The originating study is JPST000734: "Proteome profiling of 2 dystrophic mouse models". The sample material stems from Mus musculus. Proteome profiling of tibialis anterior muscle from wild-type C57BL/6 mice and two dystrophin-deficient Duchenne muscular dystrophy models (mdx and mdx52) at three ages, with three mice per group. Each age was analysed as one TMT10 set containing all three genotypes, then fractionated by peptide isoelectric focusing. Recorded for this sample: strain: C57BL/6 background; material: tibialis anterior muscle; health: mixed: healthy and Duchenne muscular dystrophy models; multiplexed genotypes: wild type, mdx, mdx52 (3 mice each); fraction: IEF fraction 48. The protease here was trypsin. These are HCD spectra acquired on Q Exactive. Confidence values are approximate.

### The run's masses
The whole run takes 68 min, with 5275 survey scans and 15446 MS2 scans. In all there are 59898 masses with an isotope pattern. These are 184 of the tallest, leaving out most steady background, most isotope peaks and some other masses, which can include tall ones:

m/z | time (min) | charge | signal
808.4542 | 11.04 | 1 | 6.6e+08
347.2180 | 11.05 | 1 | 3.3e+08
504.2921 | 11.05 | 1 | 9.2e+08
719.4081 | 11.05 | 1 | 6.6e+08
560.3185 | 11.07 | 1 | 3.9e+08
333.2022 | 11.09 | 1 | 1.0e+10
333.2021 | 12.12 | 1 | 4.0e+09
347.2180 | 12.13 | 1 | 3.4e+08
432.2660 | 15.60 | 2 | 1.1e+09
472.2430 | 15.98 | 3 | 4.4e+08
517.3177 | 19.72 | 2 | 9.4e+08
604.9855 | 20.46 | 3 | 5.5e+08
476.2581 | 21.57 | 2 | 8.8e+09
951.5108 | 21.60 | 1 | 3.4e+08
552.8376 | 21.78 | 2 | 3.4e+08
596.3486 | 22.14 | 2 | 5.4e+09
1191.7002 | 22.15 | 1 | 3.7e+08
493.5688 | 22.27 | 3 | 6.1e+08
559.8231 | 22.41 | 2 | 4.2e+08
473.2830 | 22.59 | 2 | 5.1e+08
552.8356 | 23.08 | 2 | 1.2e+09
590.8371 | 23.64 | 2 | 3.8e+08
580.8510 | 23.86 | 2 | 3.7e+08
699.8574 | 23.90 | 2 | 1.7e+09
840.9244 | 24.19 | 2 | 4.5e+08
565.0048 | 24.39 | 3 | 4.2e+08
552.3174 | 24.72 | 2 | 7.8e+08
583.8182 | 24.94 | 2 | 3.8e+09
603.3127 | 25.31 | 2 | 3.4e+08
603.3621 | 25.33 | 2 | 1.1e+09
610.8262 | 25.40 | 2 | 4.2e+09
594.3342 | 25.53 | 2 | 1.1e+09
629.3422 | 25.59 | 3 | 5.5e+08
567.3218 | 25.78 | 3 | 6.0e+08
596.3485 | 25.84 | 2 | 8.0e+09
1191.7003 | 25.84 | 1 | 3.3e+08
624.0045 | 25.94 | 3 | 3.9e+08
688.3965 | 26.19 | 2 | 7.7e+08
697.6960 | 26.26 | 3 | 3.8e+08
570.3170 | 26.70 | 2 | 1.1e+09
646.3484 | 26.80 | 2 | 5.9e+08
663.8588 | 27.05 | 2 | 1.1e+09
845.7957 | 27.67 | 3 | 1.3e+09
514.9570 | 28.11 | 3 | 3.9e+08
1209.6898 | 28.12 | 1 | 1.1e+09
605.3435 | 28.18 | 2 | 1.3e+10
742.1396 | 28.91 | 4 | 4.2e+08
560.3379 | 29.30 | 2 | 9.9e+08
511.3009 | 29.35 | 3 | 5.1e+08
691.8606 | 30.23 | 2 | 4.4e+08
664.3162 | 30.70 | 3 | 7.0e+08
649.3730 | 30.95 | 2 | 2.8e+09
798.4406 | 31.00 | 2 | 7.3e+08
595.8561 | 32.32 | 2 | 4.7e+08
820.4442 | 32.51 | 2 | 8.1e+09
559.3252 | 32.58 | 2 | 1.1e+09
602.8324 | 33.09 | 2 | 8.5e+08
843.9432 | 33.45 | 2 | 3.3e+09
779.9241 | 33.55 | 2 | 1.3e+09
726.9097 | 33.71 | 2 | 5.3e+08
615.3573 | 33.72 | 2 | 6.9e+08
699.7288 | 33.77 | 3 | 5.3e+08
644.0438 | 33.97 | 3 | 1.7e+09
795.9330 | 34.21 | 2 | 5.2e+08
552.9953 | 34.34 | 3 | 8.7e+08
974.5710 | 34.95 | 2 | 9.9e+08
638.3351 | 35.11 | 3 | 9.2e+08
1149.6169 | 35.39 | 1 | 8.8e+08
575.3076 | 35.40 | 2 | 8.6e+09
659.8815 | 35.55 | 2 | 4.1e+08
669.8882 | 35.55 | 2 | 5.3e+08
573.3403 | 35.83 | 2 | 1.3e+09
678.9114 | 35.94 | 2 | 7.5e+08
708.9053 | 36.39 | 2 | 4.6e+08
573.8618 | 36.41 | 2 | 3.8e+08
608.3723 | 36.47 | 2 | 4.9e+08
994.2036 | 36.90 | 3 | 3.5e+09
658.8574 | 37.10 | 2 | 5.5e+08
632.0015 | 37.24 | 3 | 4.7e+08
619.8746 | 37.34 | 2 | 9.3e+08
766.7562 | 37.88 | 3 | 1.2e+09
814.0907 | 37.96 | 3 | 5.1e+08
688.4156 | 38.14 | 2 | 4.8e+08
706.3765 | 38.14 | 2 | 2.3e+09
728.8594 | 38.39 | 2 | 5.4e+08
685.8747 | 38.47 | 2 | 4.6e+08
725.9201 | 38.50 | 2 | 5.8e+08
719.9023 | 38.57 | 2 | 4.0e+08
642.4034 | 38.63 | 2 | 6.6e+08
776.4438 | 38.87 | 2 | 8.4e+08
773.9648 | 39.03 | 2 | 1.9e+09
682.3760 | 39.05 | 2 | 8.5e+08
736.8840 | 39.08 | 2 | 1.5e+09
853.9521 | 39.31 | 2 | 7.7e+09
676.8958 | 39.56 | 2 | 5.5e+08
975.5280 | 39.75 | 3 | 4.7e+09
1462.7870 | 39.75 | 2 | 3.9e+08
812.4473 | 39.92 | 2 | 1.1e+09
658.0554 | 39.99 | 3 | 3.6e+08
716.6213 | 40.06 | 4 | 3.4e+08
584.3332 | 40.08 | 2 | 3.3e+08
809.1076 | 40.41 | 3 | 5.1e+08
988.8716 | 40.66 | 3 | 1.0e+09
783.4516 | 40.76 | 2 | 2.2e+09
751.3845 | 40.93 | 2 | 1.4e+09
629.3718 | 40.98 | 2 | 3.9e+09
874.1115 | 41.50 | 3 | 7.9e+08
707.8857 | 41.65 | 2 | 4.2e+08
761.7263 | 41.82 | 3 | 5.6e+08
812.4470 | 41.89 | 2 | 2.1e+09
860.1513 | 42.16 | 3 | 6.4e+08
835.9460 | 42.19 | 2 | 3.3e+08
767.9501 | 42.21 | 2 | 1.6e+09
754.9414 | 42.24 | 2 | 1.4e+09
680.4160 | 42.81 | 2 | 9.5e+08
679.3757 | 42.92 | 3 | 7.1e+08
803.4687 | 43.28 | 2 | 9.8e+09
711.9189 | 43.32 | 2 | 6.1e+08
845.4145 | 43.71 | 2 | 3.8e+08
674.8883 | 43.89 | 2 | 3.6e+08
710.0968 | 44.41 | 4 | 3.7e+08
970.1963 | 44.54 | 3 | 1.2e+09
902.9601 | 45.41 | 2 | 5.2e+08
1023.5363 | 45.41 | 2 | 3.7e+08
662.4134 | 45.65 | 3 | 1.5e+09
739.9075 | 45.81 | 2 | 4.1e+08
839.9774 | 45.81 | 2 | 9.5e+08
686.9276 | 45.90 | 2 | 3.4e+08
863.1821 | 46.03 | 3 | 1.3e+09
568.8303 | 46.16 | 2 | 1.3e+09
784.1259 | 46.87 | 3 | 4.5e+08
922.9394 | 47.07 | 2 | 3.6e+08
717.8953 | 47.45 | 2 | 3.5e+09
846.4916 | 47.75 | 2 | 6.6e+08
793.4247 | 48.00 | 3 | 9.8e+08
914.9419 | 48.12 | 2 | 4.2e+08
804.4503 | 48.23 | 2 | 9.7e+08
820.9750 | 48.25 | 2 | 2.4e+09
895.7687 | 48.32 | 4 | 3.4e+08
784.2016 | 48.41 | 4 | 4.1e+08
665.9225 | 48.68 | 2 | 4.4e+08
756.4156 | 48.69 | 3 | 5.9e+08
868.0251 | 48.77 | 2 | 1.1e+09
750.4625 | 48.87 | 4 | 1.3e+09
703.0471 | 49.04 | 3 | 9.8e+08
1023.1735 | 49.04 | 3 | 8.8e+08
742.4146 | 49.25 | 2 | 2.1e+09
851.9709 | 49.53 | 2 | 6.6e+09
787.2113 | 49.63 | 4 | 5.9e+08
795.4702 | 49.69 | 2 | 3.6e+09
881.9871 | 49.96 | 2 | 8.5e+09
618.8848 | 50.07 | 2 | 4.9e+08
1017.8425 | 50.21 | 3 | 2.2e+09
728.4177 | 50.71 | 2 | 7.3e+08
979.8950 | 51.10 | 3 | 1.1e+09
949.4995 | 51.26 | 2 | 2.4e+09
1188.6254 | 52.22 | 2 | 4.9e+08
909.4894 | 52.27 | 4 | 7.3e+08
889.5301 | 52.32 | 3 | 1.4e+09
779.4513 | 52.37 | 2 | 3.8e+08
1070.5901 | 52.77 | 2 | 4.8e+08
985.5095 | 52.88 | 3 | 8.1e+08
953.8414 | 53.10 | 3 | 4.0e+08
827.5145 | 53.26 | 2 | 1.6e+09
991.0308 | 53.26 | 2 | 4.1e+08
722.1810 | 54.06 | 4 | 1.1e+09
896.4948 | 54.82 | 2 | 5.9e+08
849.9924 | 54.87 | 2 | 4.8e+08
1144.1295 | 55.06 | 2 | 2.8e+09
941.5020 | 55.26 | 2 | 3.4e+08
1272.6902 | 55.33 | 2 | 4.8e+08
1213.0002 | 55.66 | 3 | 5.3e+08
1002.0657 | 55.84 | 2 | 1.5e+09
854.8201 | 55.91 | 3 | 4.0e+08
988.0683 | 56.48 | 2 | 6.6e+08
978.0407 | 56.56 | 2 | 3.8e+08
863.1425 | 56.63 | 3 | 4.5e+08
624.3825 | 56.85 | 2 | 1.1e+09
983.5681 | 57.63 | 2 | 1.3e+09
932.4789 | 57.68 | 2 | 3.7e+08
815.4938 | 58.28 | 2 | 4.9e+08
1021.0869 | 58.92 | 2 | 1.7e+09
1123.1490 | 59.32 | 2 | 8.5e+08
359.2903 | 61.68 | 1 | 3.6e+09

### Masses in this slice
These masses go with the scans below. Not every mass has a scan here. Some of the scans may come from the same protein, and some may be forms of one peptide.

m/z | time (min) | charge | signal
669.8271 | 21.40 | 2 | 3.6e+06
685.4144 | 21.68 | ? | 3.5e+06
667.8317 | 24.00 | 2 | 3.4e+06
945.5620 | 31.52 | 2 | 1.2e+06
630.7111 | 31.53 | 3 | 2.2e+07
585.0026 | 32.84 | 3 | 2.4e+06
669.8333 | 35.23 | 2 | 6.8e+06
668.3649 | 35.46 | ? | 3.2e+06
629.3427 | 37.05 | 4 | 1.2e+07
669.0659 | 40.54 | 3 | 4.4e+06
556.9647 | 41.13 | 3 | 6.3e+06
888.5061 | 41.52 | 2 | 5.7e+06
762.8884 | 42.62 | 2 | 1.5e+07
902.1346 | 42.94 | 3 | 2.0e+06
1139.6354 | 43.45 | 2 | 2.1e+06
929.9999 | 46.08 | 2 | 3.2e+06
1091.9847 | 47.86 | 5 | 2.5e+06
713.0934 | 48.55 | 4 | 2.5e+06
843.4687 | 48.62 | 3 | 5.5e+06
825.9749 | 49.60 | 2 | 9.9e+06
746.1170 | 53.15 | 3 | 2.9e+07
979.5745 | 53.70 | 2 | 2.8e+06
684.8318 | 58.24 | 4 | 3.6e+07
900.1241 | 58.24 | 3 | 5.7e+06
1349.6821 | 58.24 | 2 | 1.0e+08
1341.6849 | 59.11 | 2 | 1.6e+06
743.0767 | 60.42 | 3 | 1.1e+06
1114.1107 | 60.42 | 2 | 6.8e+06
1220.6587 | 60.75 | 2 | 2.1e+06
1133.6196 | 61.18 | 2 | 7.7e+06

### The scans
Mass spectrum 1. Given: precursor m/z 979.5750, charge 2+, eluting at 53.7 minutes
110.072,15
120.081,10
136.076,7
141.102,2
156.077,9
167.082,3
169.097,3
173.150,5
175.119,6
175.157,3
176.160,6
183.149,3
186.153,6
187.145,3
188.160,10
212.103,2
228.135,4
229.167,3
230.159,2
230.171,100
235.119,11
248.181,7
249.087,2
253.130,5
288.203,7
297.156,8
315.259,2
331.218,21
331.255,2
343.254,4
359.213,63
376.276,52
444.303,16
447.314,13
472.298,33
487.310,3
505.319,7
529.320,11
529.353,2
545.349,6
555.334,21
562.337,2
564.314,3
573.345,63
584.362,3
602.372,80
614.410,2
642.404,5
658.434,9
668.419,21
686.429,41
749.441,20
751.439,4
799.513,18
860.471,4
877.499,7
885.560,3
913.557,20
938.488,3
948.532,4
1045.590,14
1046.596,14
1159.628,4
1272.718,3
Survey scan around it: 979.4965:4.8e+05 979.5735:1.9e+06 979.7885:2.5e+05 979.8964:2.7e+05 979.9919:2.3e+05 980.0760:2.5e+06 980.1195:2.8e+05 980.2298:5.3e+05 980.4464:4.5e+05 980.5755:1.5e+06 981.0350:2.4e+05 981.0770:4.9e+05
Putative peptide: [TMT6plex]-EITIINPAQFPEK[TMT6plex] (very strong)
What each peak is: 230.17 (whole tag), 602.37 (y3), 359.21 (b1), 573.35 (b3), 376.28 (y1), 686.43 (b4), 472.30 (b2), 331.22 (a1), 668.42 (b4-H2O), 555.33 (b3-H2O), 749.44 (y4), 913.56 (b6), 799.51 (b5), 444.30 (a2), 1046.60 (y7+i), 1045.59 (y7), 120.08 (imm F), 658.43 (a4), 297.16 (internal PAQ), 877.50 (y5), 505.32 (y2), 545.35 (a3), 860.47 (y5-NH3), 948.53 (y6), 228.14 (internal IN), 1159.63 (y8), 1272.72 (y9), 169.10 (internal PA), 487.31 (y2-H2O), 584.36 (y3-H2O), 885.56 (a6), 141.10 (internal PA-CO), 212.10 (internal NP)

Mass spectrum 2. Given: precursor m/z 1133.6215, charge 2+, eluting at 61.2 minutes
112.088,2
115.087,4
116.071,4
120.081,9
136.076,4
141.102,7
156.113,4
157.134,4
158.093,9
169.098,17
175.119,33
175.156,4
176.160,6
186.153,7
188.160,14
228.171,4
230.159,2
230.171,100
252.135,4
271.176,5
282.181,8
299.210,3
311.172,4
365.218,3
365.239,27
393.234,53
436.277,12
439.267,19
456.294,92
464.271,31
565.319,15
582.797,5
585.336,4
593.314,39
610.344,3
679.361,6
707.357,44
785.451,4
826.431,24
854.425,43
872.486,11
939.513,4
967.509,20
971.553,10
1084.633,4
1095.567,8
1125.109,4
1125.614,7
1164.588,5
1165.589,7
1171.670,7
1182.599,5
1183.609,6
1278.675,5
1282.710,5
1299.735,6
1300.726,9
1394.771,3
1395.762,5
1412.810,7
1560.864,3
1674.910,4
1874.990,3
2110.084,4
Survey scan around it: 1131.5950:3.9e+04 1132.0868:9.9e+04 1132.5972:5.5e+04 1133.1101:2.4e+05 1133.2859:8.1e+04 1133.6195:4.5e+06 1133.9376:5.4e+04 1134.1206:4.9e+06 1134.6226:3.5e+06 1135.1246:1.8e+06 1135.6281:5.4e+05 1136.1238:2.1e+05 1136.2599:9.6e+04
Putative peptide: [TMT6plex]-YAENFIQSIVSTVEPALR (very strong)
What each peak is: 230.17 (whole tag), 456.29 (y4), 393.23 (b1), 707.36 (b4), 854.43 (b5), 593.31 (b3), 175.12 (y1), 464.27 (b2), 365.24 (a1), 826.43 (a5), 967.51 (b6), 439.27 (y4-NH3), 169.10 (internal PA), 565.32 (a3), 436.28 (a2), 872.49 (y8), 971.55 (y9), 158.09 (y1-NH3), 120.08 (imm F), 1095.57 (b7), 282.18 (internal PAL), 1125.61 (precursor-NH3^2+i), 141.10 (internal PA-CO), 1171.67 (y11), 1412.81 (y13), 1165.59 (b8-H2O+i), 1299.74 (y12), 679.36 (a4), 1183.61 (b8+i), 271.18 (y2-NH3), 1282.71 (y12-NH3), 1164.59 (b8-H2O), 1182.60 (b8), 585.34 (y5), 939.51 (a6), 1084.63 (y10), 136.08 (imm Y), 785.45 (y7), 1125.11 (precursor-NH3^2), 112.09 (imm R-NH3)

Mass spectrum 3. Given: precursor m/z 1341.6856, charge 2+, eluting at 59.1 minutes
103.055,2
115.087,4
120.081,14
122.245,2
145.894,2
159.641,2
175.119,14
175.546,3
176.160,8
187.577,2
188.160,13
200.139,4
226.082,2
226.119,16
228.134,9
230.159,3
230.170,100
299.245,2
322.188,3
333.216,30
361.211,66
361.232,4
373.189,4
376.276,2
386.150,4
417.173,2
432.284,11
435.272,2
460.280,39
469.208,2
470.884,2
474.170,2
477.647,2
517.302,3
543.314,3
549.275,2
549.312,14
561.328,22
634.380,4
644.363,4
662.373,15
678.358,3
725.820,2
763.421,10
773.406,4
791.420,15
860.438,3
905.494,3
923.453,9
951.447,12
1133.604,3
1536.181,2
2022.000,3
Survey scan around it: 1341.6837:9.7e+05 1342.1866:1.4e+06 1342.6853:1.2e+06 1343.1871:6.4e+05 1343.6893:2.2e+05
Putative peptide: [TMT6plex]-MVTTEC[Carbamidomethyl]PQFVQNINIENLFR (very strong)
What each peak is: 230.17 (whole tag), 361.21 (b1), 460.28 (b2), 333.22 (a1), 561.33 (b3), 226.12 (internal PQ), 791.42 (b5), 662.37 (b4), 549.31 (y4), 175.12 (y1), 120.08 (imm F), 951.45 (b6), 432.28 (a2), 763.42 (a5), 923.45 (a6), 228.13 (internal VQ), 644.36 (b4-H2O), 634.38 (a4), 386.15 (internal C[Carbamidomethyl]PQ), 373.19 (internal PQF), 200.14 (internal VQ-CO), 773.41 (b5-H2O), 322.19 (y2), 543.31 (b3-H2O), 678.36 (y5), 905.49 (y7), 435.27 (y3)

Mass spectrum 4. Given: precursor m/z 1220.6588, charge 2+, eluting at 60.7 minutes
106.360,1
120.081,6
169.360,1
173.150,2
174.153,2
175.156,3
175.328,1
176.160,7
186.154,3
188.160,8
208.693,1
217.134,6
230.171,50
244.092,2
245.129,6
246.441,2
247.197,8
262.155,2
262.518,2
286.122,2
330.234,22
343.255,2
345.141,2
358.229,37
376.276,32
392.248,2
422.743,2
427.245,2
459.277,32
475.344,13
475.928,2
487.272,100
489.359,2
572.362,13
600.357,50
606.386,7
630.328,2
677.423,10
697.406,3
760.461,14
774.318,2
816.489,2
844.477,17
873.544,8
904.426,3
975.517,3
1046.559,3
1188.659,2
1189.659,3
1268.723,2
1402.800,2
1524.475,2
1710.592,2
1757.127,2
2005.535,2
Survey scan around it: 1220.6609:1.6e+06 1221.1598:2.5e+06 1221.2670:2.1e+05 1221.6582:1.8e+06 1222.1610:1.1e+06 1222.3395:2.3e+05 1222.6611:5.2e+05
Putative peptide: [TMT6plex]-QELPFMATENIIM[Oxidation]AMVK[TMT6plex] (very strong)
What each peak is: 487.27 (b2), 230.17 (whole tag), 600.36 (b3), 358.23 (b1), 459.28 (a2), 376.28 (y1), 330.23 (a1), 844.48 (b5), 760.46 (y5-CH4SO), 572.36 (a3), 475.34 (y2), 677.42 (y4), 873.54 (y6-CH4SO), 606.39 (y3), 217.13 (internal PF-CO), 120.08 (imm F), 245.13 (internal PF), 975.52 (b6), 1046.56 (b7), 697.41 (b4), 816.49 (a5), 1188.66 (precursor-CH4SO^2), 345.14 (internal TEN), 244.09 (internal EN)

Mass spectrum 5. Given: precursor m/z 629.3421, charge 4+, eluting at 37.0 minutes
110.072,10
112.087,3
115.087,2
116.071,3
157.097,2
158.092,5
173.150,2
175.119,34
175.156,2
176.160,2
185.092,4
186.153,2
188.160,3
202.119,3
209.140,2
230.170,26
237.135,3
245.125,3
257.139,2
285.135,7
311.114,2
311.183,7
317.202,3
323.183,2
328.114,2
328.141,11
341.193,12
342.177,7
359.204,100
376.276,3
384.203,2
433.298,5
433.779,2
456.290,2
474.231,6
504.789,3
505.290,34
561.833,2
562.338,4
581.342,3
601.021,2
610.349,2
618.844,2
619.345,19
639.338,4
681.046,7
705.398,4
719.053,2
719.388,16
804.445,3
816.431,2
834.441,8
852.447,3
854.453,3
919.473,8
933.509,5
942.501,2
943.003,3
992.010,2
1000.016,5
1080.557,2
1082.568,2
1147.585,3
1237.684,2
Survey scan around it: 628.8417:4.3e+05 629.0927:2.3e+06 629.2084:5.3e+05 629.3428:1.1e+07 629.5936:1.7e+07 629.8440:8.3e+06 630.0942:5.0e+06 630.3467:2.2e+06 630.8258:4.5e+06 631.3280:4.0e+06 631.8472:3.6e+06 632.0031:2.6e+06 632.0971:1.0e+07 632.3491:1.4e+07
Putative peptide: [TMT6plex]-SGK[TMT6plex]YDLDFK[TMT6plex]SPDDPSR (very strong)
What each peak is: 359.20 (y3), 505.29 (b5^2), 175.12 (y1), 230.17 (whole tag), 619.35 (b7^2), 719.39 (b13^3), 341.19 (y3-H2O), 681.05 (b12^3), 342.18 (y3-NH3), 474.23 (y4), 158.09 (y1-NH3), 185.09 (internal SP), 639.34 (y9^2), 245.13 (y2-NH3), 581.34 (b9^3), 112.09 (imm R-NH3), 317.20 (b1), 610.35 (b10^3), 157.10 (internal SP-CO), 1237.68 (b7), 561.83 (b6^2), 328.11 (internal PDD)

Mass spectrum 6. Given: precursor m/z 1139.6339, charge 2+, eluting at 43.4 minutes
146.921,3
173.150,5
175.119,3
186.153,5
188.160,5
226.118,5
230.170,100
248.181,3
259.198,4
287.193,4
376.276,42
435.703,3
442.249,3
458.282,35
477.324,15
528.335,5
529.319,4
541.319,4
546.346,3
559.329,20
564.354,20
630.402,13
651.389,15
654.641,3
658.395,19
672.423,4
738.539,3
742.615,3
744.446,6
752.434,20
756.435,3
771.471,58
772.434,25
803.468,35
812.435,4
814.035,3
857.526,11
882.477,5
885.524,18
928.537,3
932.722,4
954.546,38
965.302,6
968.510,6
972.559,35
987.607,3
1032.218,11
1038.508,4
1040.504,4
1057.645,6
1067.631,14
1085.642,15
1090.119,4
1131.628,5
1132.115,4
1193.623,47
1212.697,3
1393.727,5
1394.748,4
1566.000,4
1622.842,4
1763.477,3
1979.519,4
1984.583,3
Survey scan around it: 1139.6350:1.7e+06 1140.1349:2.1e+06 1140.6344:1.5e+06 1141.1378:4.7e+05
Putative peptide: [TMT6plex]-K[Succinyl]TVNLSIPQSETSSTK[TMT6plex] (strong)
What each peak is: 230.17 (whole tag), 1193.62 (y9), 376.28 (y1), 954.55 (b6-H2O), 458.28 (b1), 972.56 (b6), 772.43 (b4), 564.35 (y3), 559.33 (b2), 752.43 (y5), 658.40 (b3), 885.52 (b5), 1085.64 (b7), 477.32 (y2), 651.39 (y4), 1067.63 (b7-H2O), 630.40 (a3), 857.53 (a5), 968.51 (y7), 744.45 (a4), 1057.65 (a7), 1393.73 (y11), 226.12 (internal PQ), 541.32 (b2-H2O), 546.35 (y3-H2O)

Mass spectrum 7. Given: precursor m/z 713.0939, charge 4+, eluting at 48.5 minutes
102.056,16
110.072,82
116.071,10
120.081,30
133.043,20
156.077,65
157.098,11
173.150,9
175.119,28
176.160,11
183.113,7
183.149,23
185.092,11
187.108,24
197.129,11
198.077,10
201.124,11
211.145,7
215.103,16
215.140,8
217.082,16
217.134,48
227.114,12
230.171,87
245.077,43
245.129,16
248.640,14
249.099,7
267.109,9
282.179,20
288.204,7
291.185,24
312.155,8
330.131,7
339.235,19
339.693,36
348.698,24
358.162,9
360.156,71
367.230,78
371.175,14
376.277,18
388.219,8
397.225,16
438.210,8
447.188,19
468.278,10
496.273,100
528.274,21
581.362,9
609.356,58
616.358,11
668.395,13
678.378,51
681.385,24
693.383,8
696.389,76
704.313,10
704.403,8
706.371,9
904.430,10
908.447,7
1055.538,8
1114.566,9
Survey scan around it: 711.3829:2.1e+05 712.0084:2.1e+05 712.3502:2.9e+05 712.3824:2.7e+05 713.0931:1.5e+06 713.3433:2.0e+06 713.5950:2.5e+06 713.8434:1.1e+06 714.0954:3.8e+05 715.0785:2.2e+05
Putative peptide: [TMT6plex]-HEISPFDVDEIC[Carbamidomethyl]PISLHEM[Oxidation]QAH (moderate) / [TMT6plex]-HEISPFDVDEIC[Carbamidomethyl]P[Oxidation]ISLHEMQAH (very weak)
What each peak is, assuming the first: 496.27 (b2), 230.17 (whole tag), 110.07 (imm H), 367.23 (b1), 696.39 (b4), 360.16 (internal PFD), 156.08 (y1), 609.36 (b3), 678.38 (b4-H2O), 217.13 (internal PF-CO), 245.08 (internal DE), 339.69 (b4-H2O^2), 120.08 (imm F), 187.11 (internal DV-CO), 348.70 (b4^2), 183.15 (internal PI-CO), 528.27 (b7^2), 133.04 (imm C(cam)), 447.19 (internal SPFD), 339.24 (a1), 217.08 (internal DE-CO), 245.13 (internal PF), 102.06 (imm E), 397.23 (b5^2), 215.10 (internal DV), 248.64 (b2^2), 371.18 (internal IC[Carbamidomethyl]P), 668.40 (a4), 227.11 (y2), 157.10 (internal SP-CO), 185.09 (internal SP), 201.12 (internal IS), 704.31 (y6-CH4SO), 468.28 (a2), 904.43 (y8-CH4SO), 581.36 (a3), 358.16 (internal DEI), 267.11 (internal HE), 1114.57 (y10-CH4SO), 438.21 (y4-CH4SO), 388.22 (b5-H2O^2), 1055.54 (b7), 211.15 (internal PI), 249.10 (internal HE-H2O), 330.13 (internal DVD), 183.11 (internal IS-H2O)

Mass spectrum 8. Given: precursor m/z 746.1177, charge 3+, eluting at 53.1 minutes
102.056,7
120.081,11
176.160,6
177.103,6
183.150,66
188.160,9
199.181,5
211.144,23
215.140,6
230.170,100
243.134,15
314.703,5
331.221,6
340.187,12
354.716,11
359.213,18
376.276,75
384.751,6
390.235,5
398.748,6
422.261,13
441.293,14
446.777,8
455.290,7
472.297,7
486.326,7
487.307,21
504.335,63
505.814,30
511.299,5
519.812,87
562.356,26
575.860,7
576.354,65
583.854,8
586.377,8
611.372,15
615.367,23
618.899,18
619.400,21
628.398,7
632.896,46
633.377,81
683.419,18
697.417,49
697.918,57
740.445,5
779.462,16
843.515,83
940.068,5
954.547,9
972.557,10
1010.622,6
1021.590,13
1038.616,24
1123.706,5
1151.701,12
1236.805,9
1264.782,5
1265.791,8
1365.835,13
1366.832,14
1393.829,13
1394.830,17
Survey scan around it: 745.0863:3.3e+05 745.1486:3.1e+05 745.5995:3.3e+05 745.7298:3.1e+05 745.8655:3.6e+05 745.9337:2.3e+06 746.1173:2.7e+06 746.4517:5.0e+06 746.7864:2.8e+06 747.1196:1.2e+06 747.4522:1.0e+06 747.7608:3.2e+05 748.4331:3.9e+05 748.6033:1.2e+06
Putative peptide: [TMT6plex]-EIRPALELLEPIEQK[TMT6plex] (very strong)
What each peak is: 230.17 (whole tag), 519.81 (b7^2), 843.52 (y5), 633.38 (y3), 376.28 (y1), 183.15 (internal PI-CO), 576.35 (b8^2), 504.34 (y2), 697.92 (b10^2+i), 697.42 (b10^2), 632.90 (b9^2), 1038.62 (b7), 211.14 (internal PI), 615.37 (y3-H2O), 487.31 (y2-NH3), 359.21 (b1), 1394.83 (b10+i), 779.46 (b5-NH3), 243.13 (internal LE), 611.37 (b3-NH3), 1366.83 (a10+i), 1021.59 (b7-NH3), 422.26 (y5^2), 1365.84 (a10), 1393.83 (b10), 340.19 (internal LEP), 1151.70 (b8), 354.72 (b4-NH3^2), 972.56 (y6), 954.55 (y6-H2O), 446.78 (b6-NH3^2), 1265.79 (b9+i), 455.29 (b6^2), 628.40 (b3), 486.33 (y2-H2O), 102.06 (imm E), 472.30 (b2), 398.75 (b5^2), 1010.62 (a7), 215.14 (internal LE-CO), 331.22 (a1), 740.45 (precursor-NH3^3), 1264.78 (b9), 314.70 (b3^2), 390.24 (b5-NH3^2), 511.30 (b7-NH3^2), 1123.71 (a8)

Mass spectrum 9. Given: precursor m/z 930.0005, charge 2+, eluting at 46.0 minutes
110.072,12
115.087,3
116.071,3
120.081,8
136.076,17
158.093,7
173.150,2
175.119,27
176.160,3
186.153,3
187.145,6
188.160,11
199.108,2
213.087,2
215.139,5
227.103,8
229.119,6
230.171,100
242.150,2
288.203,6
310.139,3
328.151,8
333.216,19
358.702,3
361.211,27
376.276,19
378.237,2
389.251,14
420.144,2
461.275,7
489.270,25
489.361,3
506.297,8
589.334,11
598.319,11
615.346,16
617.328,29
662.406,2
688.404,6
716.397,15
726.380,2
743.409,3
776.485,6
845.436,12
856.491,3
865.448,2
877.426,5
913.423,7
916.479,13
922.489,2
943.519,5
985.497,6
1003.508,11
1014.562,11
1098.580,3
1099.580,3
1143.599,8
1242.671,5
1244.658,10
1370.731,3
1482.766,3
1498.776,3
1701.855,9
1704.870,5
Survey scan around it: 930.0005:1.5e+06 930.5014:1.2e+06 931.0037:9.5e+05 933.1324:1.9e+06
Putative peptide: [TMT6plex]-MQQVEASLQPETLR (very strong)
What each peak is: 230.17 (whole tag), 617.33 (b3), 361.21 (b1), 175.12 (y1), 489.27 (b2), 333.22 (a1), 615.35 (y5), 716.40 (b4), 389.25 (y3), 916.48 (b6), 845.44 (b5), 598.32 (y5-NH3), 589.33 (a3), 1014.56 (y9), 1003.51 (b7), 1244.66 (b9), 328.15 (internal PET), 1143.60 (y10), 227.10 (internal PE), 461.28 (a2), 158.09 (y1-NH3), 187.15 (internal TL-CO), 229.12 (internal VE), 985.50 (b7-H2O), 688.40 (a4), 288.20 (y2), 1242.67 (y11), 215.14 (internal TL), 943.52 (y8), 310.14 (internal PET-H2O), 1370.73 (y12), 1099.58 (b8-H2O+i), 1098.58 (b8-H2O), 1498.78 (y13), 743.41 (y6), 856.49 (y7), 726.38 (y6-NH3), 242.15 (internal LQ), 199.11 (internal PE-CO)

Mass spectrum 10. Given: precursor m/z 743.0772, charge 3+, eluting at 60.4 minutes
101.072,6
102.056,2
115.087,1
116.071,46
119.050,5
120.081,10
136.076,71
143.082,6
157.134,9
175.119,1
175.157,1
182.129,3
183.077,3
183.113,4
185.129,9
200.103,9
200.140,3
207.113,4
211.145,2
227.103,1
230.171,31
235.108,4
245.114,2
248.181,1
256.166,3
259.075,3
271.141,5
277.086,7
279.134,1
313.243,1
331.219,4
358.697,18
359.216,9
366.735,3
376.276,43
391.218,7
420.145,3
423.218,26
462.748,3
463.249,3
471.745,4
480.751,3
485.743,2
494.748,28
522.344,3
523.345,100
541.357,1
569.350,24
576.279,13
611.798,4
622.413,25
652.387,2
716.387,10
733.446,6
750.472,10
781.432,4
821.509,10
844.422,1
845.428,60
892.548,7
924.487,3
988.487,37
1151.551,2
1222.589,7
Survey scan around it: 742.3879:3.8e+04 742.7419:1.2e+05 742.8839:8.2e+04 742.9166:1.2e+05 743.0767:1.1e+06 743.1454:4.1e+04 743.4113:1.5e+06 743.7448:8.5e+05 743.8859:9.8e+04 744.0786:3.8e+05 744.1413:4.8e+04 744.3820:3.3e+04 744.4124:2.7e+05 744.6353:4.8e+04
Putative peptide: [TMT6plex]-EPLM[Oxidation]EE[Methyl]YAIAAQVFK[TMT6plex] (strong)
What each peak is: 523.35 (y2), 136.08 (imm Y), 845.43 (b5), 376.28 (y1), 988.49 (b6), 230.17 (whole tag), 622.41 (y3), 569.35 (b3), 716.39 (b4), 120.08 (imm F), 821.51 (y5), 750.47 (y4), 185.13 (internal AI), 359.22 (b1), 200.10 (internal AQ), 157.13 (internal AI-CO), 277.09 (internal M[Oxidation]E), 892.55 (y6), 1222.59 (b8), 101.07 (imm Q), 733.45 (y4-NH3), 143.08 (internal AA), 271.14 (internal AAQ), 781.43 (b5-CH4SO), 235.11 (internal YA), 331.22 (a1), 207.11 (internal YA-CO), 924.49 (b6-CH4SO), 256.17 (internal AIA), 259.08 (internal M[Oxidation]E-H2O), 420.15 (internal M[Oxidation]EE[Methyl]), 1151.55 (b7), 652.39 (b4-CH4SO), 102.06 (imm E), 211.15 (internal PL), 541.36 (a3), 115.09 (internal AA-CO)

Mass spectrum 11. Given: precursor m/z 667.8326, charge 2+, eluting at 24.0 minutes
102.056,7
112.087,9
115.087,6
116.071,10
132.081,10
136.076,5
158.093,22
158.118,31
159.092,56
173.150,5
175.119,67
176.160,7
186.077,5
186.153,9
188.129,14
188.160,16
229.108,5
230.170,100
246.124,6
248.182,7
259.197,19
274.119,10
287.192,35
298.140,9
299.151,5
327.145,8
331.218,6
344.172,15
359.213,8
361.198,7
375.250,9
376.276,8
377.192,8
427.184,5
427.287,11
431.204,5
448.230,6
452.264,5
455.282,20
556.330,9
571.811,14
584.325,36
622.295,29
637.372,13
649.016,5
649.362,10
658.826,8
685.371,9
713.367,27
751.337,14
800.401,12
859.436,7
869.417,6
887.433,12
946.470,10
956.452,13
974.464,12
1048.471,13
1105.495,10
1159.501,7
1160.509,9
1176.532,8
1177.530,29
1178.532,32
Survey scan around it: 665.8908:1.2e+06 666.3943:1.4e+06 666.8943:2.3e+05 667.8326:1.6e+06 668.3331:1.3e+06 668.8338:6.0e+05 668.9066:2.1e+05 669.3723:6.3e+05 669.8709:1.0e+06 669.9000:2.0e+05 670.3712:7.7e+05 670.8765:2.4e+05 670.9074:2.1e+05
Putative peptide: [TMT6plex]-GPAEESSSWR (very strong)
What each peak is: 230.17 (whole tag), 175.12 (y1), 159.09 (imm W), 584.33 (b4), 287.19 (b1), 622.30 (y5), 713.37 (b5), 158.09 (y1-NH3), 455.28 (b3), 259.20 (a1), 344.17 (y2-NH3), 751.34 (y6), 956.45 (b8-H2O), 1048.47 (y9), 887.43 (b7), 800.40 (b6), 974.46 (b8), 427.29 (a3), 274.12 (internal SW), 946.47 (a8), 112.09 (imm R-NH3), 556.33 (a4), 685.37 (a5), 298.14 (internal PAE), 658.83 (precursor-H2O^2), 361.20 (y2), 859.44 (a7), 102.06 (imm E), 246.12 (internal SW-CO), 448.23 (y3), 869.42 (b7-H2O), 431.20 (y3-NH3), 427.18 (internal PAEE)

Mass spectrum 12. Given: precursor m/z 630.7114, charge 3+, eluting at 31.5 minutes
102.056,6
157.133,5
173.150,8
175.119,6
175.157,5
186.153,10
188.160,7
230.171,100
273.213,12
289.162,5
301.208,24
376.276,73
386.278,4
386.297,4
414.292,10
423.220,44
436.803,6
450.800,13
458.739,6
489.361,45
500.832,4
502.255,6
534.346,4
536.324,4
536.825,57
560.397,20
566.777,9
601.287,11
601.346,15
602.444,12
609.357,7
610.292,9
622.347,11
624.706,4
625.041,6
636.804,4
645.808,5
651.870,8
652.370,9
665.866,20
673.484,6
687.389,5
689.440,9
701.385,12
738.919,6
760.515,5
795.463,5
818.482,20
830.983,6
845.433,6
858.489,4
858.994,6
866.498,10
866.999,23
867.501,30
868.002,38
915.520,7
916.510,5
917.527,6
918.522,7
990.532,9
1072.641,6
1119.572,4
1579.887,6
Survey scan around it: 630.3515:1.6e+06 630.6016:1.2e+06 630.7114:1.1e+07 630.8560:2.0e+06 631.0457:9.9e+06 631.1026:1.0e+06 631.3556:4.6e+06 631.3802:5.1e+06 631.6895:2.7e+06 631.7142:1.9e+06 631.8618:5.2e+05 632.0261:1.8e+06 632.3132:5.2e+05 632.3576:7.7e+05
Putative peptide: [TMT6plex]-AIK[TMT6plex]EGDEEALK[TMT6plex] (very strong)
What each peak is: 230.17 (whole tag), 376.28 (y1), 536.83 (b6^2), 489.36 (y2), 301.21 (b1), 665.87 (b8^2), 560.40 (y3), 818.48 (y5), 601.35 (b7^2), 450.80 (b4^2), 701.39 (b9^2), 273.21 (a1), 414.29 (b2), 990.53 (y7), 689.44 (y4), 625.04 (precursor-NH3^3), 738.92 (y9^2), 102.06 (imm E), 1072.64 (b6), 795.46 (y10^2), 386.28 (b3^2), 1119.57 (y8), 624.71 (precursor-H2O^3), 386.30 (a2)

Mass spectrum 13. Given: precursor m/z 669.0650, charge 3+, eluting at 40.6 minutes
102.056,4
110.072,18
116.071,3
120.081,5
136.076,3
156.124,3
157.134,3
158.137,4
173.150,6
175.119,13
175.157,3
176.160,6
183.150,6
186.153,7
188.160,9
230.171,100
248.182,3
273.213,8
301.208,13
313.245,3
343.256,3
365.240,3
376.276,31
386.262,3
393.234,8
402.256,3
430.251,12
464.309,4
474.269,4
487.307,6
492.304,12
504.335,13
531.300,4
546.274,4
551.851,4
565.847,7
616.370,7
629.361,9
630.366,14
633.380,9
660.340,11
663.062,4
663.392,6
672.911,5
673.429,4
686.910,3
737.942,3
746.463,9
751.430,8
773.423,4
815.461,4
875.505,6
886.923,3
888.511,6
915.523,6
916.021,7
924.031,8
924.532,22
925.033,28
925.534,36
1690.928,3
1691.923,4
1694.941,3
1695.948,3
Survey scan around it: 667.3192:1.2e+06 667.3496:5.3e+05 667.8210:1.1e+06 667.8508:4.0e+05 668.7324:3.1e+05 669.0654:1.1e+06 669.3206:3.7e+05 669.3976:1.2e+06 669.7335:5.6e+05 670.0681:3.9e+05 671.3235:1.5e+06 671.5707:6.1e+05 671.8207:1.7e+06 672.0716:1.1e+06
Putative peptide: [TMT6plex]-AETELK[TMT6plex]ELEQK[TMT6plex] (very strong)
What each peak is: 230.17 (whole tag), 376.28 (y1), 630.37 (b7^2), 504.34 (y2), 301.21 (b1), 492.30 (y8^3), 430.25 (b2), 660.34 (b4), 633.38 (y3), 746.46 (y4), 273.21 (a1), 751.43 (b9^2), 565.85 (b6^2), 875.51 (y5), 487.31 (y2-NH3), 663.39 (precursor-NH3^3), 673.43 (y7^2), 815.46 (b10^2), 773.42 (b5), 663.06 (precursor-H2O^3), 102.06 (imm E), 531.30 (b3), 686.91 (b8^2), 402.26 (a2), 737.94 (y8^2)

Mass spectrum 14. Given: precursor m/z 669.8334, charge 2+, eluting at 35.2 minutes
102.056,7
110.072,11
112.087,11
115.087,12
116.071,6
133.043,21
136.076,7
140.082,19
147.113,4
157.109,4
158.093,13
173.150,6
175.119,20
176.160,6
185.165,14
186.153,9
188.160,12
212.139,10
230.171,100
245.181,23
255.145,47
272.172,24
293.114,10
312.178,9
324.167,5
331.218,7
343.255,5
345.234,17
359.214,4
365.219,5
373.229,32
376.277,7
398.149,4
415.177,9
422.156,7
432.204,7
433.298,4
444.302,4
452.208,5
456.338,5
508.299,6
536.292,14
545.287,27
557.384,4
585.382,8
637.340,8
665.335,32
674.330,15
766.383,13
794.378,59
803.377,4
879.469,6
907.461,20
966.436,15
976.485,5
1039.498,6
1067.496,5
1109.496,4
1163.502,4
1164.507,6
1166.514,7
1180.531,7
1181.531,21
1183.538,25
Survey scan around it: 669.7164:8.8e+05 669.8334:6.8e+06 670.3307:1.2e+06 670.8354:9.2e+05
Putative peptide: [TMT6plex]-E[Methyl]YEELC[Carbamidomethyl]PR (strong)
What each peak is: 230.17 (whole tag), 794.38 (b4), 255.15 (y2-NH3), 665.34 (b3), 373.23 (b1), 545.29 (y4), 272.17 (y2), 133.04 (imm C(cam)), 907.46 (b5), 175.12 (y1), 345.23 (a1), 966.44 (y7), 674.33 (y5), 536.29 (b2), 158.09 (y1-NH3), 766.38 (a4), 112.09 (imm R-NH3), 293.11 (internal YE), 415.18 (y3-NH3), 637.34 (a3), 422.16 (internal YEE), 136.08 (imm Y), 102.06 (imm E), 432.20 (y3), 508.30 (a2), 1039.50 (a6), 879.47 (a5), 1067.50 (b6), 157.11 (y1-H2O), 803.38 (y6)

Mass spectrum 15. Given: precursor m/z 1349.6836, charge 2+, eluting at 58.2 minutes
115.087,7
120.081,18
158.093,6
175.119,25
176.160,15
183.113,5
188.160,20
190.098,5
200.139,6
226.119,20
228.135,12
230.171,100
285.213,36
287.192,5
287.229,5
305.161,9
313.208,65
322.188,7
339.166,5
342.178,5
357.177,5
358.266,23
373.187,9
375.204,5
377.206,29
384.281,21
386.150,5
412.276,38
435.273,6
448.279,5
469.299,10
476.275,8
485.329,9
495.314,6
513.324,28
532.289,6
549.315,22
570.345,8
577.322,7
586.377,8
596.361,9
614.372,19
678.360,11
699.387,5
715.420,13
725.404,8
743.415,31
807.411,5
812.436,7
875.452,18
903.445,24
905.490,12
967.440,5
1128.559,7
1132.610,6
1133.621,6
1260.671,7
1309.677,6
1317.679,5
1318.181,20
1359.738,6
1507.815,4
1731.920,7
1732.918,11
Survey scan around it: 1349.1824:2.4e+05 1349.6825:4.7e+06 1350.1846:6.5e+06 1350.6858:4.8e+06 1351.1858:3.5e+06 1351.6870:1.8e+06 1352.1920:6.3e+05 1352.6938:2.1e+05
Against scan 3, this peptide measures about 16.00 Da heavier. The peaks in common include scan 3's y1, y2, y3, y4 and y7. Shifted by that mass: that scan's b1 to 377.21, b2 to 476.28, b3 to 577.32, b5 to 807.41, b6 to 967.44.
Putative peptide: [TMT6plex]-M[Oxidation]VTTEC[Carbamidomethyl]PQFVQNINIENLFR (very strong)
What each peak is: 230.17 (whole tag), 412.28 (b2-CH4SO), 743.42 (b5-CH4SO), 377.21 (b1), 513.32 (b3-CH4SO), 175.12 (y1), 903.45 (b6-CH4SO), 549.32 (y4), 614.37 (b4-CH4SO), 120.08 (imm F), 905.49 (y7), 1732.92 (y14+i), 373.19 (internal PQF), 305.16 (y2-NH3), 476.28 (b2), 1731.92 (y14), 1260.67 (y10), 1128.56 (b8-CH4SO), 322.19 (y2), 577.32 (b3), 532.29 (y4-NH3), 435.27 (y3), 1359.74 (y11), 1133.62 (y9+i), 158.09 (y1-NH3), 1132.61 (y9), 375.20 (internal QFV), 807.41 (b5), 448.28 (a2), 339.17 (internal NIE-H2O), 357.18 (internal NIE), 1317.68 (precursor-CH4SO^2), 967.44 (b6), 386.15 (internal C[Carbamidomethyl]PQ), 342.18 (internal VQN)

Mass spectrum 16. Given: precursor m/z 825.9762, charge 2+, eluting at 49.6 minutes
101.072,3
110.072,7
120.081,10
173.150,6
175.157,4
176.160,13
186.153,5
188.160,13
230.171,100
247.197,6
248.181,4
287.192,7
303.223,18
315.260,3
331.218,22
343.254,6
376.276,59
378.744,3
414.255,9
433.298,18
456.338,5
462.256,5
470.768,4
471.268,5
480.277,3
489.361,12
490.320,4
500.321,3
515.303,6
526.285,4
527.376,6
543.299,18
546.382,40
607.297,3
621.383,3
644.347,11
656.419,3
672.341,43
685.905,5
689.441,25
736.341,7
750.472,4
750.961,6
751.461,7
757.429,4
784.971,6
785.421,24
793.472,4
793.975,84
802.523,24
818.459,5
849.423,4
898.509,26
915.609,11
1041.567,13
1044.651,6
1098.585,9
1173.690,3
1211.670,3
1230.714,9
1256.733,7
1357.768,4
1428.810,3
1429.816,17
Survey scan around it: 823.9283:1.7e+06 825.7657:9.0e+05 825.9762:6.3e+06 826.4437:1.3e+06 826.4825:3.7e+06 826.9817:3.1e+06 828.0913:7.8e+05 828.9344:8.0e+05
Putative peptide: [TMT6plex]-TM[Oxidation]EEILE[Methyl]GLK[TMT6plex] (strong)
What each peak is: 230.17 (whole tag), 793.98 (precursor-CH4SO^2), 376.28 (y1), 672.34 (b4-CH4SO), 546.38 (y3), 898.51 (b6-CH4SO), 689.44 (y4), 802.52 (y5), 785.42 (b5-CH4SO), 331.22 (b1), 543.30 (b3-CH4SO), 303.22 (a1), 1041.57 (b7-CH4SO), 489.36 (y2), 915.61 (y6), 1098.59 (b8-CH4SO), 414.26 (b2-CH4SO), 1256.73 (y9-CH4SO), 736.34 (b4), 1044.65 (y7), 849.42 (b5), 1211.67 (b9-CH4SO), 1173.69 (y8), 607.30 (b3)

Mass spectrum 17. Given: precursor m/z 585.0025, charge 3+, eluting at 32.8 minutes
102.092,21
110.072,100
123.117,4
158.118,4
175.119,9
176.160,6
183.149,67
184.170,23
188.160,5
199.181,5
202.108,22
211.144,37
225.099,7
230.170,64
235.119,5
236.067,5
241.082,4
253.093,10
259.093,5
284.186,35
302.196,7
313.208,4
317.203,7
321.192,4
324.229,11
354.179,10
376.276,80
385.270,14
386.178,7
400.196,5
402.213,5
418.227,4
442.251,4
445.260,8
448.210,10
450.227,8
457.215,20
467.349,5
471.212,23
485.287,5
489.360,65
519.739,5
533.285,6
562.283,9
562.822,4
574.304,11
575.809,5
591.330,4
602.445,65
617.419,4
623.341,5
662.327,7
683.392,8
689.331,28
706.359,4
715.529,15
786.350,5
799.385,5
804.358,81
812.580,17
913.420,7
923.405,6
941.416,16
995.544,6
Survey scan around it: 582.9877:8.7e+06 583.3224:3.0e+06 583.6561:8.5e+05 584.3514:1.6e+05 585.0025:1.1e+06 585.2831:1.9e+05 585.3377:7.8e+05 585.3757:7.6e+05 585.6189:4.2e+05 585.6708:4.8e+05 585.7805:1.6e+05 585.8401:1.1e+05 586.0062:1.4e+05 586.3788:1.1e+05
Putative peptide: [TMT6plex]-SQEDDHPIIIK[TMT6plex] (very strong)
What each peak is: 110.07 (imm H), 804.36 (b5), 376.28 (y1), 183.15 (internal PI-CO), 489.36 (y2), 602.45 (y3), 230.17 (whole tag), 211.14 (internal PI), 689.33 (b4), 471.21 (b6^2), 812.58 (y5), 941.42 (b6), 715.53 (y4), 324.23 (internal PII), 574.30 (b3), 253.09 (internal DH), 445.26 (b2), 913.42 (a6), 225.10 (internal DH-CO), 317.20 (b1), 923.41 (b6-H2O), 235.12 (internal HP), 519.74 (b7^2), 786.35 (b5-H2O)

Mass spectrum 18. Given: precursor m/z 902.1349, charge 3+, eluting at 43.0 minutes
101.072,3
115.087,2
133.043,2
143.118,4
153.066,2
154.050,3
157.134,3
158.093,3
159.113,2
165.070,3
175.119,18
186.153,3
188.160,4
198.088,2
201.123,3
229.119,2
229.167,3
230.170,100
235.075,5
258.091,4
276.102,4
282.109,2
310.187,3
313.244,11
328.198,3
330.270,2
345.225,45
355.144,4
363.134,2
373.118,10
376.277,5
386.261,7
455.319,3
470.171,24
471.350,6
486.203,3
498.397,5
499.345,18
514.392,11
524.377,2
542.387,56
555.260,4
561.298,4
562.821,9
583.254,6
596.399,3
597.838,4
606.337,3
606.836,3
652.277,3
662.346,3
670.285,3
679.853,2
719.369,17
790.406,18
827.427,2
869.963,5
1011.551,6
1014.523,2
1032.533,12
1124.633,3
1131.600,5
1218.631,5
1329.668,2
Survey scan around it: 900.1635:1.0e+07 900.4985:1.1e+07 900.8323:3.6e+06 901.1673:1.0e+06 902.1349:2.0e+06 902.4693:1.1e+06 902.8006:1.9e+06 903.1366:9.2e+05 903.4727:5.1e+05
Putative peptide: ALK[TMT6plex]PPC[Carbamidomethyl]DLSM[Oxidation]QSVEIAGTTDGIR (very strong)
What each peak is: 230.17 (whole tag), 542.39 (b3), 345.23 (y3), 470.17 (internal PPC[Carbamidomethyl]D), 175.12 (y1), 790.41 (y8), 719.37 (y7), 1032.53 (y10), 514.39 (a3), 373.12 (internal PC[Carbamidomethyl]D), 562.82 (b8^2), 583.25 (internal PPC[Carbamidomethyl]DL), 471.35 (internal LK[TMT6plex]), 1011.55 (b7), 235.08 (internal SM[Oxidation]), 1131.60 (y11), 1218.63 (y12), 258.09 (internal PC[Carbamidomethyl]), 355.14 (internal PPC[Carbamidomethyl]), 561.30 (y5), 276.10 (internal M[Oxidation]Q), 606.84 (b9^2+i), 662.35 (y6), 1124.63 (b8), 670.29 (internal PPC[Carbamidomethyl]DLS), 158.09 (y1-NH3), 455.32 (internal K[TMT6plex]P), 101.07 (imm Q), 606.34 (b9^2), 328.20 (y3-NH3), 486.20 (internal PC[Carbamidomethyl]DL), 157.13 (a2), 201.12 (internal LS), 679.85 (b10^2), 524.38 (b3-H2O), 133.04 (imm C(cam)), 1329.67 (y13-NH3), 229.12 (internal DL), 363.13 (internal SM[Oxidation]Q), 1014.52 (y10-H2O)

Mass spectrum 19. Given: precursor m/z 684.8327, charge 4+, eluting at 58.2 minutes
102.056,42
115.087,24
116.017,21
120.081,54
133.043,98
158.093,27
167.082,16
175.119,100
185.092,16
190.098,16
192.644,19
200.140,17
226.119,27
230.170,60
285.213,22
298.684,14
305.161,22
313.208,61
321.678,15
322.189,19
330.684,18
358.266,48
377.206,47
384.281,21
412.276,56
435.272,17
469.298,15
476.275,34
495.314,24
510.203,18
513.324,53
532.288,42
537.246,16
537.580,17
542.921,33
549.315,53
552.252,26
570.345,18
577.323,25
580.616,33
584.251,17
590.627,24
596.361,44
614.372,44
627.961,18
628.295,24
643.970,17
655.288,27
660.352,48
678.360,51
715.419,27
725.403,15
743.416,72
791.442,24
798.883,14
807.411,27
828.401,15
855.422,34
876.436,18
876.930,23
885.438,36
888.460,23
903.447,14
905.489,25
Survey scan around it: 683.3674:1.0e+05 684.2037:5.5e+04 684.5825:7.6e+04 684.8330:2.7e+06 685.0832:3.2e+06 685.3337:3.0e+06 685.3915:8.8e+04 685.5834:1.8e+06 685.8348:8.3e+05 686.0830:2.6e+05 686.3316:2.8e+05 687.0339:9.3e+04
Putative peptide: no reliable match

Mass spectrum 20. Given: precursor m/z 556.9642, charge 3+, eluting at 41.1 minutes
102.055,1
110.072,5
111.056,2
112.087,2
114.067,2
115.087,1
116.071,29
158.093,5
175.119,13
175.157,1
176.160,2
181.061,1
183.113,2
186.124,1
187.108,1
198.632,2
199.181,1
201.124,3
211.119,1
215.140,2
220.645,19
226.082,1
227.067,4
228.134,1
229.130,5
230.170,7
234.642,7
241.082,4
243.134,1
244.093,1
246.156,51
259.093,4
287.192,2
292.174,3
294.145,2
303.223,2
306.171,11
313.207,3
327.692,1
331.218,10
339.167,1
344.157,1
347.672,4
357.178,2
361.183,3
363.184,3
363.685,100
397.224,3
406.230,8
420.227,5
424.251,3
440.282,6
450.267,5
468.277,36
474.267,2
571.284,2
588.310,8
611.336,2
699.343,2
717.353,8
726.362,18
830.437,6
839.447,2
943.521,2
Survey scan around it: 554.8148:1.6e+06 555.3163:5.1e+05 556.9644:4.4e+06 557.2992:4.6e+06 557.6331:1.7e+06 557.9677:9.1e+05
Putative peptide: [TMT6plex]-THE[Methyl]DILENLDAR (strong)
What each peak is: 363.69 (b4^2), 246.16 (y2), 468.28 (b2), 726.36 (b4), 175.12 (y1), 306.17 (b3^2), 331.22 (b1), 588.31 (y5), 717.35 (y6), 234.64 (b2^2), 230.17 (whole tag), 830.44 (y7), 440.28 (a2), 420.23 (b5^2), 110.07 (imm H), 229.13 (y2-NH3), 158.09 (y1-NH3), 450.27 (b2-H2O), 259.09 (internal E[Methyl]D), 241.08 (internal E[Methyl]D-H2O), 361.18 (y3), 303.22 (a1), 611.34 (b3), 699.34 (y6-H2O), 839.45 (b5), 112.09 (imm R-NH3), 571.28 (y5-NH3), 474.27 (y4), 357.18 (internal LEN), 943.52 (y8), 215.14 (internal LE-CO), 243.13 (internal LE), 228.13 (internal NL), 344.16 (y3-NH3), 226.08 (internal EN-H2O), 102.06 (imm E), 339.17 (internal LEN-H2O), 244.09 (internal EN)

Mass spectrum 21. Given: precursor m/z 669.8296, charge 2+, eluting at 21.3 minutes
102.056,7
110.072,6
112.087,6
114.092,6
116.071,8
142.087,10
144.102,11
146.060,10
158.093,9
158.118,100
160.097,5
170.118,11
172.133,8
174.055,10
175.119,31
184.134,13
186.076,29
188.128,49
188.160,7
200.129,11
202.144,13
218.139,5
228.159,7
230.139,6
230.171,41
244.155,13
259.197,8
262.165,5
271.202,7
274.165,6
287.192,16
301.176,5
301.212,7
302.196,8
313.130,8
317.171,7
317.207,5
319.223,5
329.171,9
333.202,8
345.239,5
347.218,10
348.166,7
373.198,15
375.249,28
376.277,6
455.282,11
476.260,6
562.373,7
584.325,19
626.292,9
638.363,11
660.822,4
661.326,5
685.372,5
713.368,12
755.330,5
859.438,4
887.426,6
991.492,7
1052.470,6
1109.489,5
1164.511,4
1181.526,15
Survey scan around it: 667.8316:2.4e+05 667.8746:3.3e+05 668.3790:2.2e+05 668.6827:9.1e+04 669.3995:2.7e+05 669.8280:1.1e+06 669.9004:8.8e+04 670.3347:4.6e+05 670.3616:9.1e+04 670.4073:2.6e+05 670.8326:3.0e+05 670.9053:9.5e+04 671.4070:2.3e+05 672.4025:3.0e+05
Against scan 11, the neutral mass is about 3.99 Da heavier. Shared peaks include scan 11's b1, b3, b4, b5, b7 and y1. Shifted by that mass: scan 11's y5 to 626.29, y6 to 755.33, y9 to 1052.47.
Putative peptide: [TMT6plex]-GPAEESSSW[Trp->Kynurenin]R (strong)
What each peak is: 230.17 (whole tag), 175.12 (y1), 584.33 (b4), 287.19 (b1), 713.37 (b5), 455.28 (b3), 626.29 (y5), 158.09 (y1-NH3), 259.20 (a1), 102.06 (imm E), 348.17 (y2-NH3), 1052.47 (y9), 887.43 (b7), 112.09 (imm R-NH3), 755.33 (y6), 685.37 (a5), 661.33 (precursor-H2O^2+i), 859.44 (a7), 660.82 (precursor-H2O^2)

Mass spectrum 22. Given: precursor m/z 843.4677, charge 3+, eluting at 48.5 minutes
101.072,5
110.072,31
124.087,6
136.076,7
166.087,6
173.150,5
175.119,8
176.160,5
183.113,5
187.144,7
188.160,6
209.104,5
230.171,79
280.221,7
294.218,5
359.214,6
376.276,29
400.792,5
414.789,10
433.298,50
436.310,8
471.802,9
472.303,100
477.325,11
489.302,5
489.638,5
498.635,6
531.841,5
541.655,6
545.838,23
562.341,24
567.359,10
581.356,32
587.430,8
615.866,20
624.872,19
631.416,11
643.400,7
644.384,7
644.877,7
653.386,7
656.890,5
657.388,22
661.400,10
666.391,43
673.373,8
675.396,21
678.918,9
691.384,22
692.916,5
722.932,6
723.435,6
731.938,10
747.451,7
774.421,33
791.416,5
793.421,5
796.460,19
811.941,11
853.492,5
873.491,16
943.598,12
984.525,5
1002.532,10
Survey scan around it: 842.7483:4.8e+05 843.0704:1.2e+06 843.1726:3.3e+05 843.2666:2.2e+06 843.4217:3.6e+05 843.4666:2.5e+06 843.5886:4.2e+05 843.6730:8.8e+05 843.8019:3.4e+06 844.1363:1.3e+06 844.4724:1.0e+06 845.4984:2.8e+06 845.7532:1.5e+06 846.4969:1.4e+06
Putative peptide: [TMT6plex]-K[TMT6plex]LQDFASTIEVM[Oxidation]EEGK[TMT6plex] (very strong)
What each peak is: 472.30 (b4^2), 230.17 (whole tag), 433.30 (y2), 666.39 (b8-H2O^2), 774.42 (y5-CH4SO), 581.36 (b6^2), 376.28 (y1), 562.34 (y3), 545.84 (b5^2), 691.38 (y4), 675.40 (b8^2), 615.87 (b7-H2O^2), 624.87 (b7^2), 796.46 (b10^2), 873.49 (y6-CH4SO), 943.60 (b4), 1002.53 (y7-CH4SO), 414.79 (b3^2), 731.94 (b9^2), 673.37 (y4-H2O), 587.43 (b1), 723.44 (b9-H2O^2+i), 722.93 (b9-H2O^2), 294.22 (b1^2), 101.07 (imm Q)

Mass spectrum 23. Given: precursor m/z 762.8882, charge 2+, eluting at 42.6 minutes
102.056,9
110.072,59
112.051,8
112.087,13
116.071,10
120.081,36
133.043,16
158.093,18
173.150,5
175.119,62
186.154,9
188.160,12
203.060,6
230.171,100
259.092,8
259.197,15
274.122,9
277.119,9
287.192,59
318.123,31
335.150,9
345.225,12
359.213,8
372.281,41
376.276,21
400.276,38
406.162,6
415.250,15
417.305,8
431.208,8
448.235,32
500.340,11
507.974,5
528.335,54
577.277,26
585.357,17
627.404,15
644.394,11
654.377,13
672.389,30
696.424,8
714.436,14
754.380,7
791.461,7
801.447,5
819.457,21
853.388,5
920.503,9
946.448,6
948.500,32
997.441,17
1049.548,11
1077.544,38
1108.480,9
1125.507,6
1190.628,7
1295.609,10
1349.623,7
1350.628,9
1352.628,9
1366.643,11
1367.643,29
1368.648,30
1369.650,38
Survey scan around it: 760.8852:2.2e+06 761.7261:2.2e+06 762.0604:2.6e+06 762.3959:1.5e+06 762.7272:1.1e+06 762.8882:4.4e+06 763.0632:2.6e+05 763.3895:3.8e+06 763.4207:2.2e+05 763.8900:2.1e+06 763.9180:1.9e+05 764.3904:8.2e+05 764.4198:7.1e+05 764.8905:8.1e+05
Putative peptide: [TMT6plex]-GLQGSFEELC[Carbamidomethyl]R (very strong)
What each peak is: 230.17 (whole tag), 175.12 (y1), 287.19 (b1), 528.34 (b3), 372.28 (a2), 1077.54 (b8), 400.28 (b2), 120.08 (imm F), 448.24 (y3), 948.50 (b7), 318.12 (y2-NH3), 672.39 (b5), 577.28 (y4), 819.46 (b6), 158.09 (y1-NH3), 997.44 (y8), 585.36 (b4), 133.04 (imm C(cam)), 259.20 (a1), 112.09 (imm R-NH3), 654.38 (b5-H2O), 644.39 (a5), 1049.55 (a8), 500.34 (a3), 277.12 (internal FE), 274.12 (internal LC[Carbamidomethyl]), 335.15 (y2), 1108.48 (y9-NH3), 102.06 (imm E), 920.50 (a7), 259.09 (internal EE), 431.21 (y3-NH3), 754.38 (precursor-NH3^2), 1190.63 (b9), 791.46 (a6), 1125.51 (y9), 406.16 (internal FEE), 801.45 (b6-H2O), 853.39 (y6)

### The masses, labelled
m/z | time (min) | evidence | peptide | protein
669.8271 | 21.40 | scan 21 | [TMT6plex]-GPAEESSSW[Trp->Kynurenin]R | Eif3a
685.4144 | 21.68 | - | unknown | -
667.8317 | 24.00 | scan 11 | [TMT6plex]-GPAEESSSWR | Eif3a
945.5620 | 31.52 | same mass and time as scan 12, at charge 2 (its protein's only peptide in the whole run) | [TMT6plex]-AIK[TMT6plex]EGDEEALK[TMT6plex] | Asb2 (rests on one peptide)
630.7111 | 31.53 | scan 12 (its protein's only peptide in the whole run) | [TMT6plex]-AIK[TMT6plex]EGDEEALK[TMT6plex] | Asb2 (rests on one peptide)
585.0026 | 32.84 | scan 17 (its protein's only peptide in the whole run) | [TMT6plex]-SQEDDHPIIIK[TMT6plex] | Bod1l (rests on one peptide)
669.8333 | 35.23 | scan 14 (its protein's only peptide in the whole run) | [TMT6plex]-E[Methyl]YEELC[Carbamidomethyl]PR | Fbn1 (rests on one peptide)
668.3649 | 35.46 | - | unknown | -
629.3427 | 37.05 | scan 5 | [TMT6plex]-SGK[TMT6plex]YDLDFK[TMT6plex]SPDDPSR | Eno1
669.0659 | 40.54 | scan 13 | [TMT6plex]-AETELK[TMT6plex]ELEQK[TMT6plex] | Myh11
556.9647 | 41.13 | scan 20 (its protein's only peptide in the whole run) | [TMT6plex]-THE[Methyl]DILENLDAR | Mpst (rests on one peptide)
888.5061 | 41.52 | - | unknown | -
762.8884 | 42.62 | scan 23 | [TMT6plex]-GLQGSFEELC[Carbamidomethyl]R | Acsl1
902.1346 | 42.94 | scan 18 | ALK[TMT6plex]PPC[Carbamidomethyl]DLSM[Oxidation]QSVEIAGTTDGIR | Acsl1
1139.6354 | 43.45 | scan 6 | [TMT6plex]-K[Succinyl]TVNLSIPQSETSSTK[TMT6plex] | Ampd1
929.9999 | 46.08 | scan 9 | [TMT6plex]-MQQVEASLQPETLR | Serpina3k (or a close relative)
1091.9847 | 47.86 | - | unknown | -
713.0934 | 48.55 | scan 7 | [TMT6plex]-HEISPFDVDEIC[Carbamidomethyl]PISLHEM[Oxidation]QAH (site uncertain) | Ampd1
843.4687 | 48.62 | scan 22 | [TMT6plex]-K[TMT6plex]LQDFASTIEVM[Oxidation]EEGK[TMT6plex] | Myh11
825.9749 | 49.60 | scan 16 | [TMT6plex]-TM[Oxidation]EEILE[Methyl]GLK[TMT6plex] | Serpina3k
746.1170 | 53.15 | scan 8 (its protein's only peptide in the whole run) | [TMT6plex]-EIRPALELLEPIEQK[TMT6plex] | Gdi2 (rests on one peptide)
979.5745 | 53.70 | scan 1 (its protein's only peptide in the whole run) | [TMT6plex]-EITIINPAQFPEK[TMT6plex] | Guf1 (rests on one peptide)
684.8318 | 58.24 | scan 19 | unknown | -
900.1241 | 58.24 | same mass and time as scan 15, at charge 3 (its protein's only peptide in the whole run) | [TMT6plex]-M[Oxidation]VTTEC[Carbamidomethyl]PQFVQNINIENLFR | S100a8 (rests on one peptide)
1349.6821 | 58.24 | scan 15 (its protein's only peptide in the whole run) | [TMT6plex]-M[Oxidation]VTTEC[Carbamidomethyl]PQFVQNINIENLFR | S100a8 (rests on one peptide)
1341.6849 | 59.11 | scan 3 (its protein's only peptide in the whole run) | [TMT6plex]-MVTTEC[Carbamidomethyl]PQFVQNINIENLFR | S100a8 (rests on one peptide)
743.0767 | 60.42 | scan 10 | [TMT6plex]-EPLM[Oxidation]EE[Methyl]YAIAAQVFK[TMT6plex] | Ampd1
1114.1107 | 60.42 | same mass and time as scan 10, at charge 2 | [TMT6plex]-EPLM[Oxidation]EE[Methyl]YAIAAQVFK[TMT6plex] | Ampd1
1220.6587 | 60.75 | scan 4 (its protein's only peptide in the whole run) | [TMT6plex]-QELPFMATENIIM[Oxidation]AMVK[TMT6plex] | Adsl (rests on one peptide)
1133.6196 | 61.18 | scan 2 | [TMT6plex]-YAENFIQSIVSTVEPALR | Pgm1

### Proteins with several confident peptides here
- Scans 6, 7 and 10: 3 peptides of AMP deaminase 1 (Ampd1, Q3V1D3). These scans cover residues 36-57, 78-93 and 657-671 of its 745 residues.
- Scans 9 and 16: 2 peptides of Serine protease inhibitor A3K (Serpina3k, P07759). These scans cover residues 94-103 and 283-296 of its 418 residues. 1 of the peptides could also come from a close relative.
- Scans 13 and 22: 2 peptides of Myosin-11 (Myh11, O08638). These scans cover residues 871-881 and 1379-1394 of its 1972 residues.
- Scans 18 and 23: 2 peptides of Long-chain-fatty-acid--CoA ligase 1 (Acsl1, P41216). These scans cover residues 50-72 and 617-627 of its 699 residues.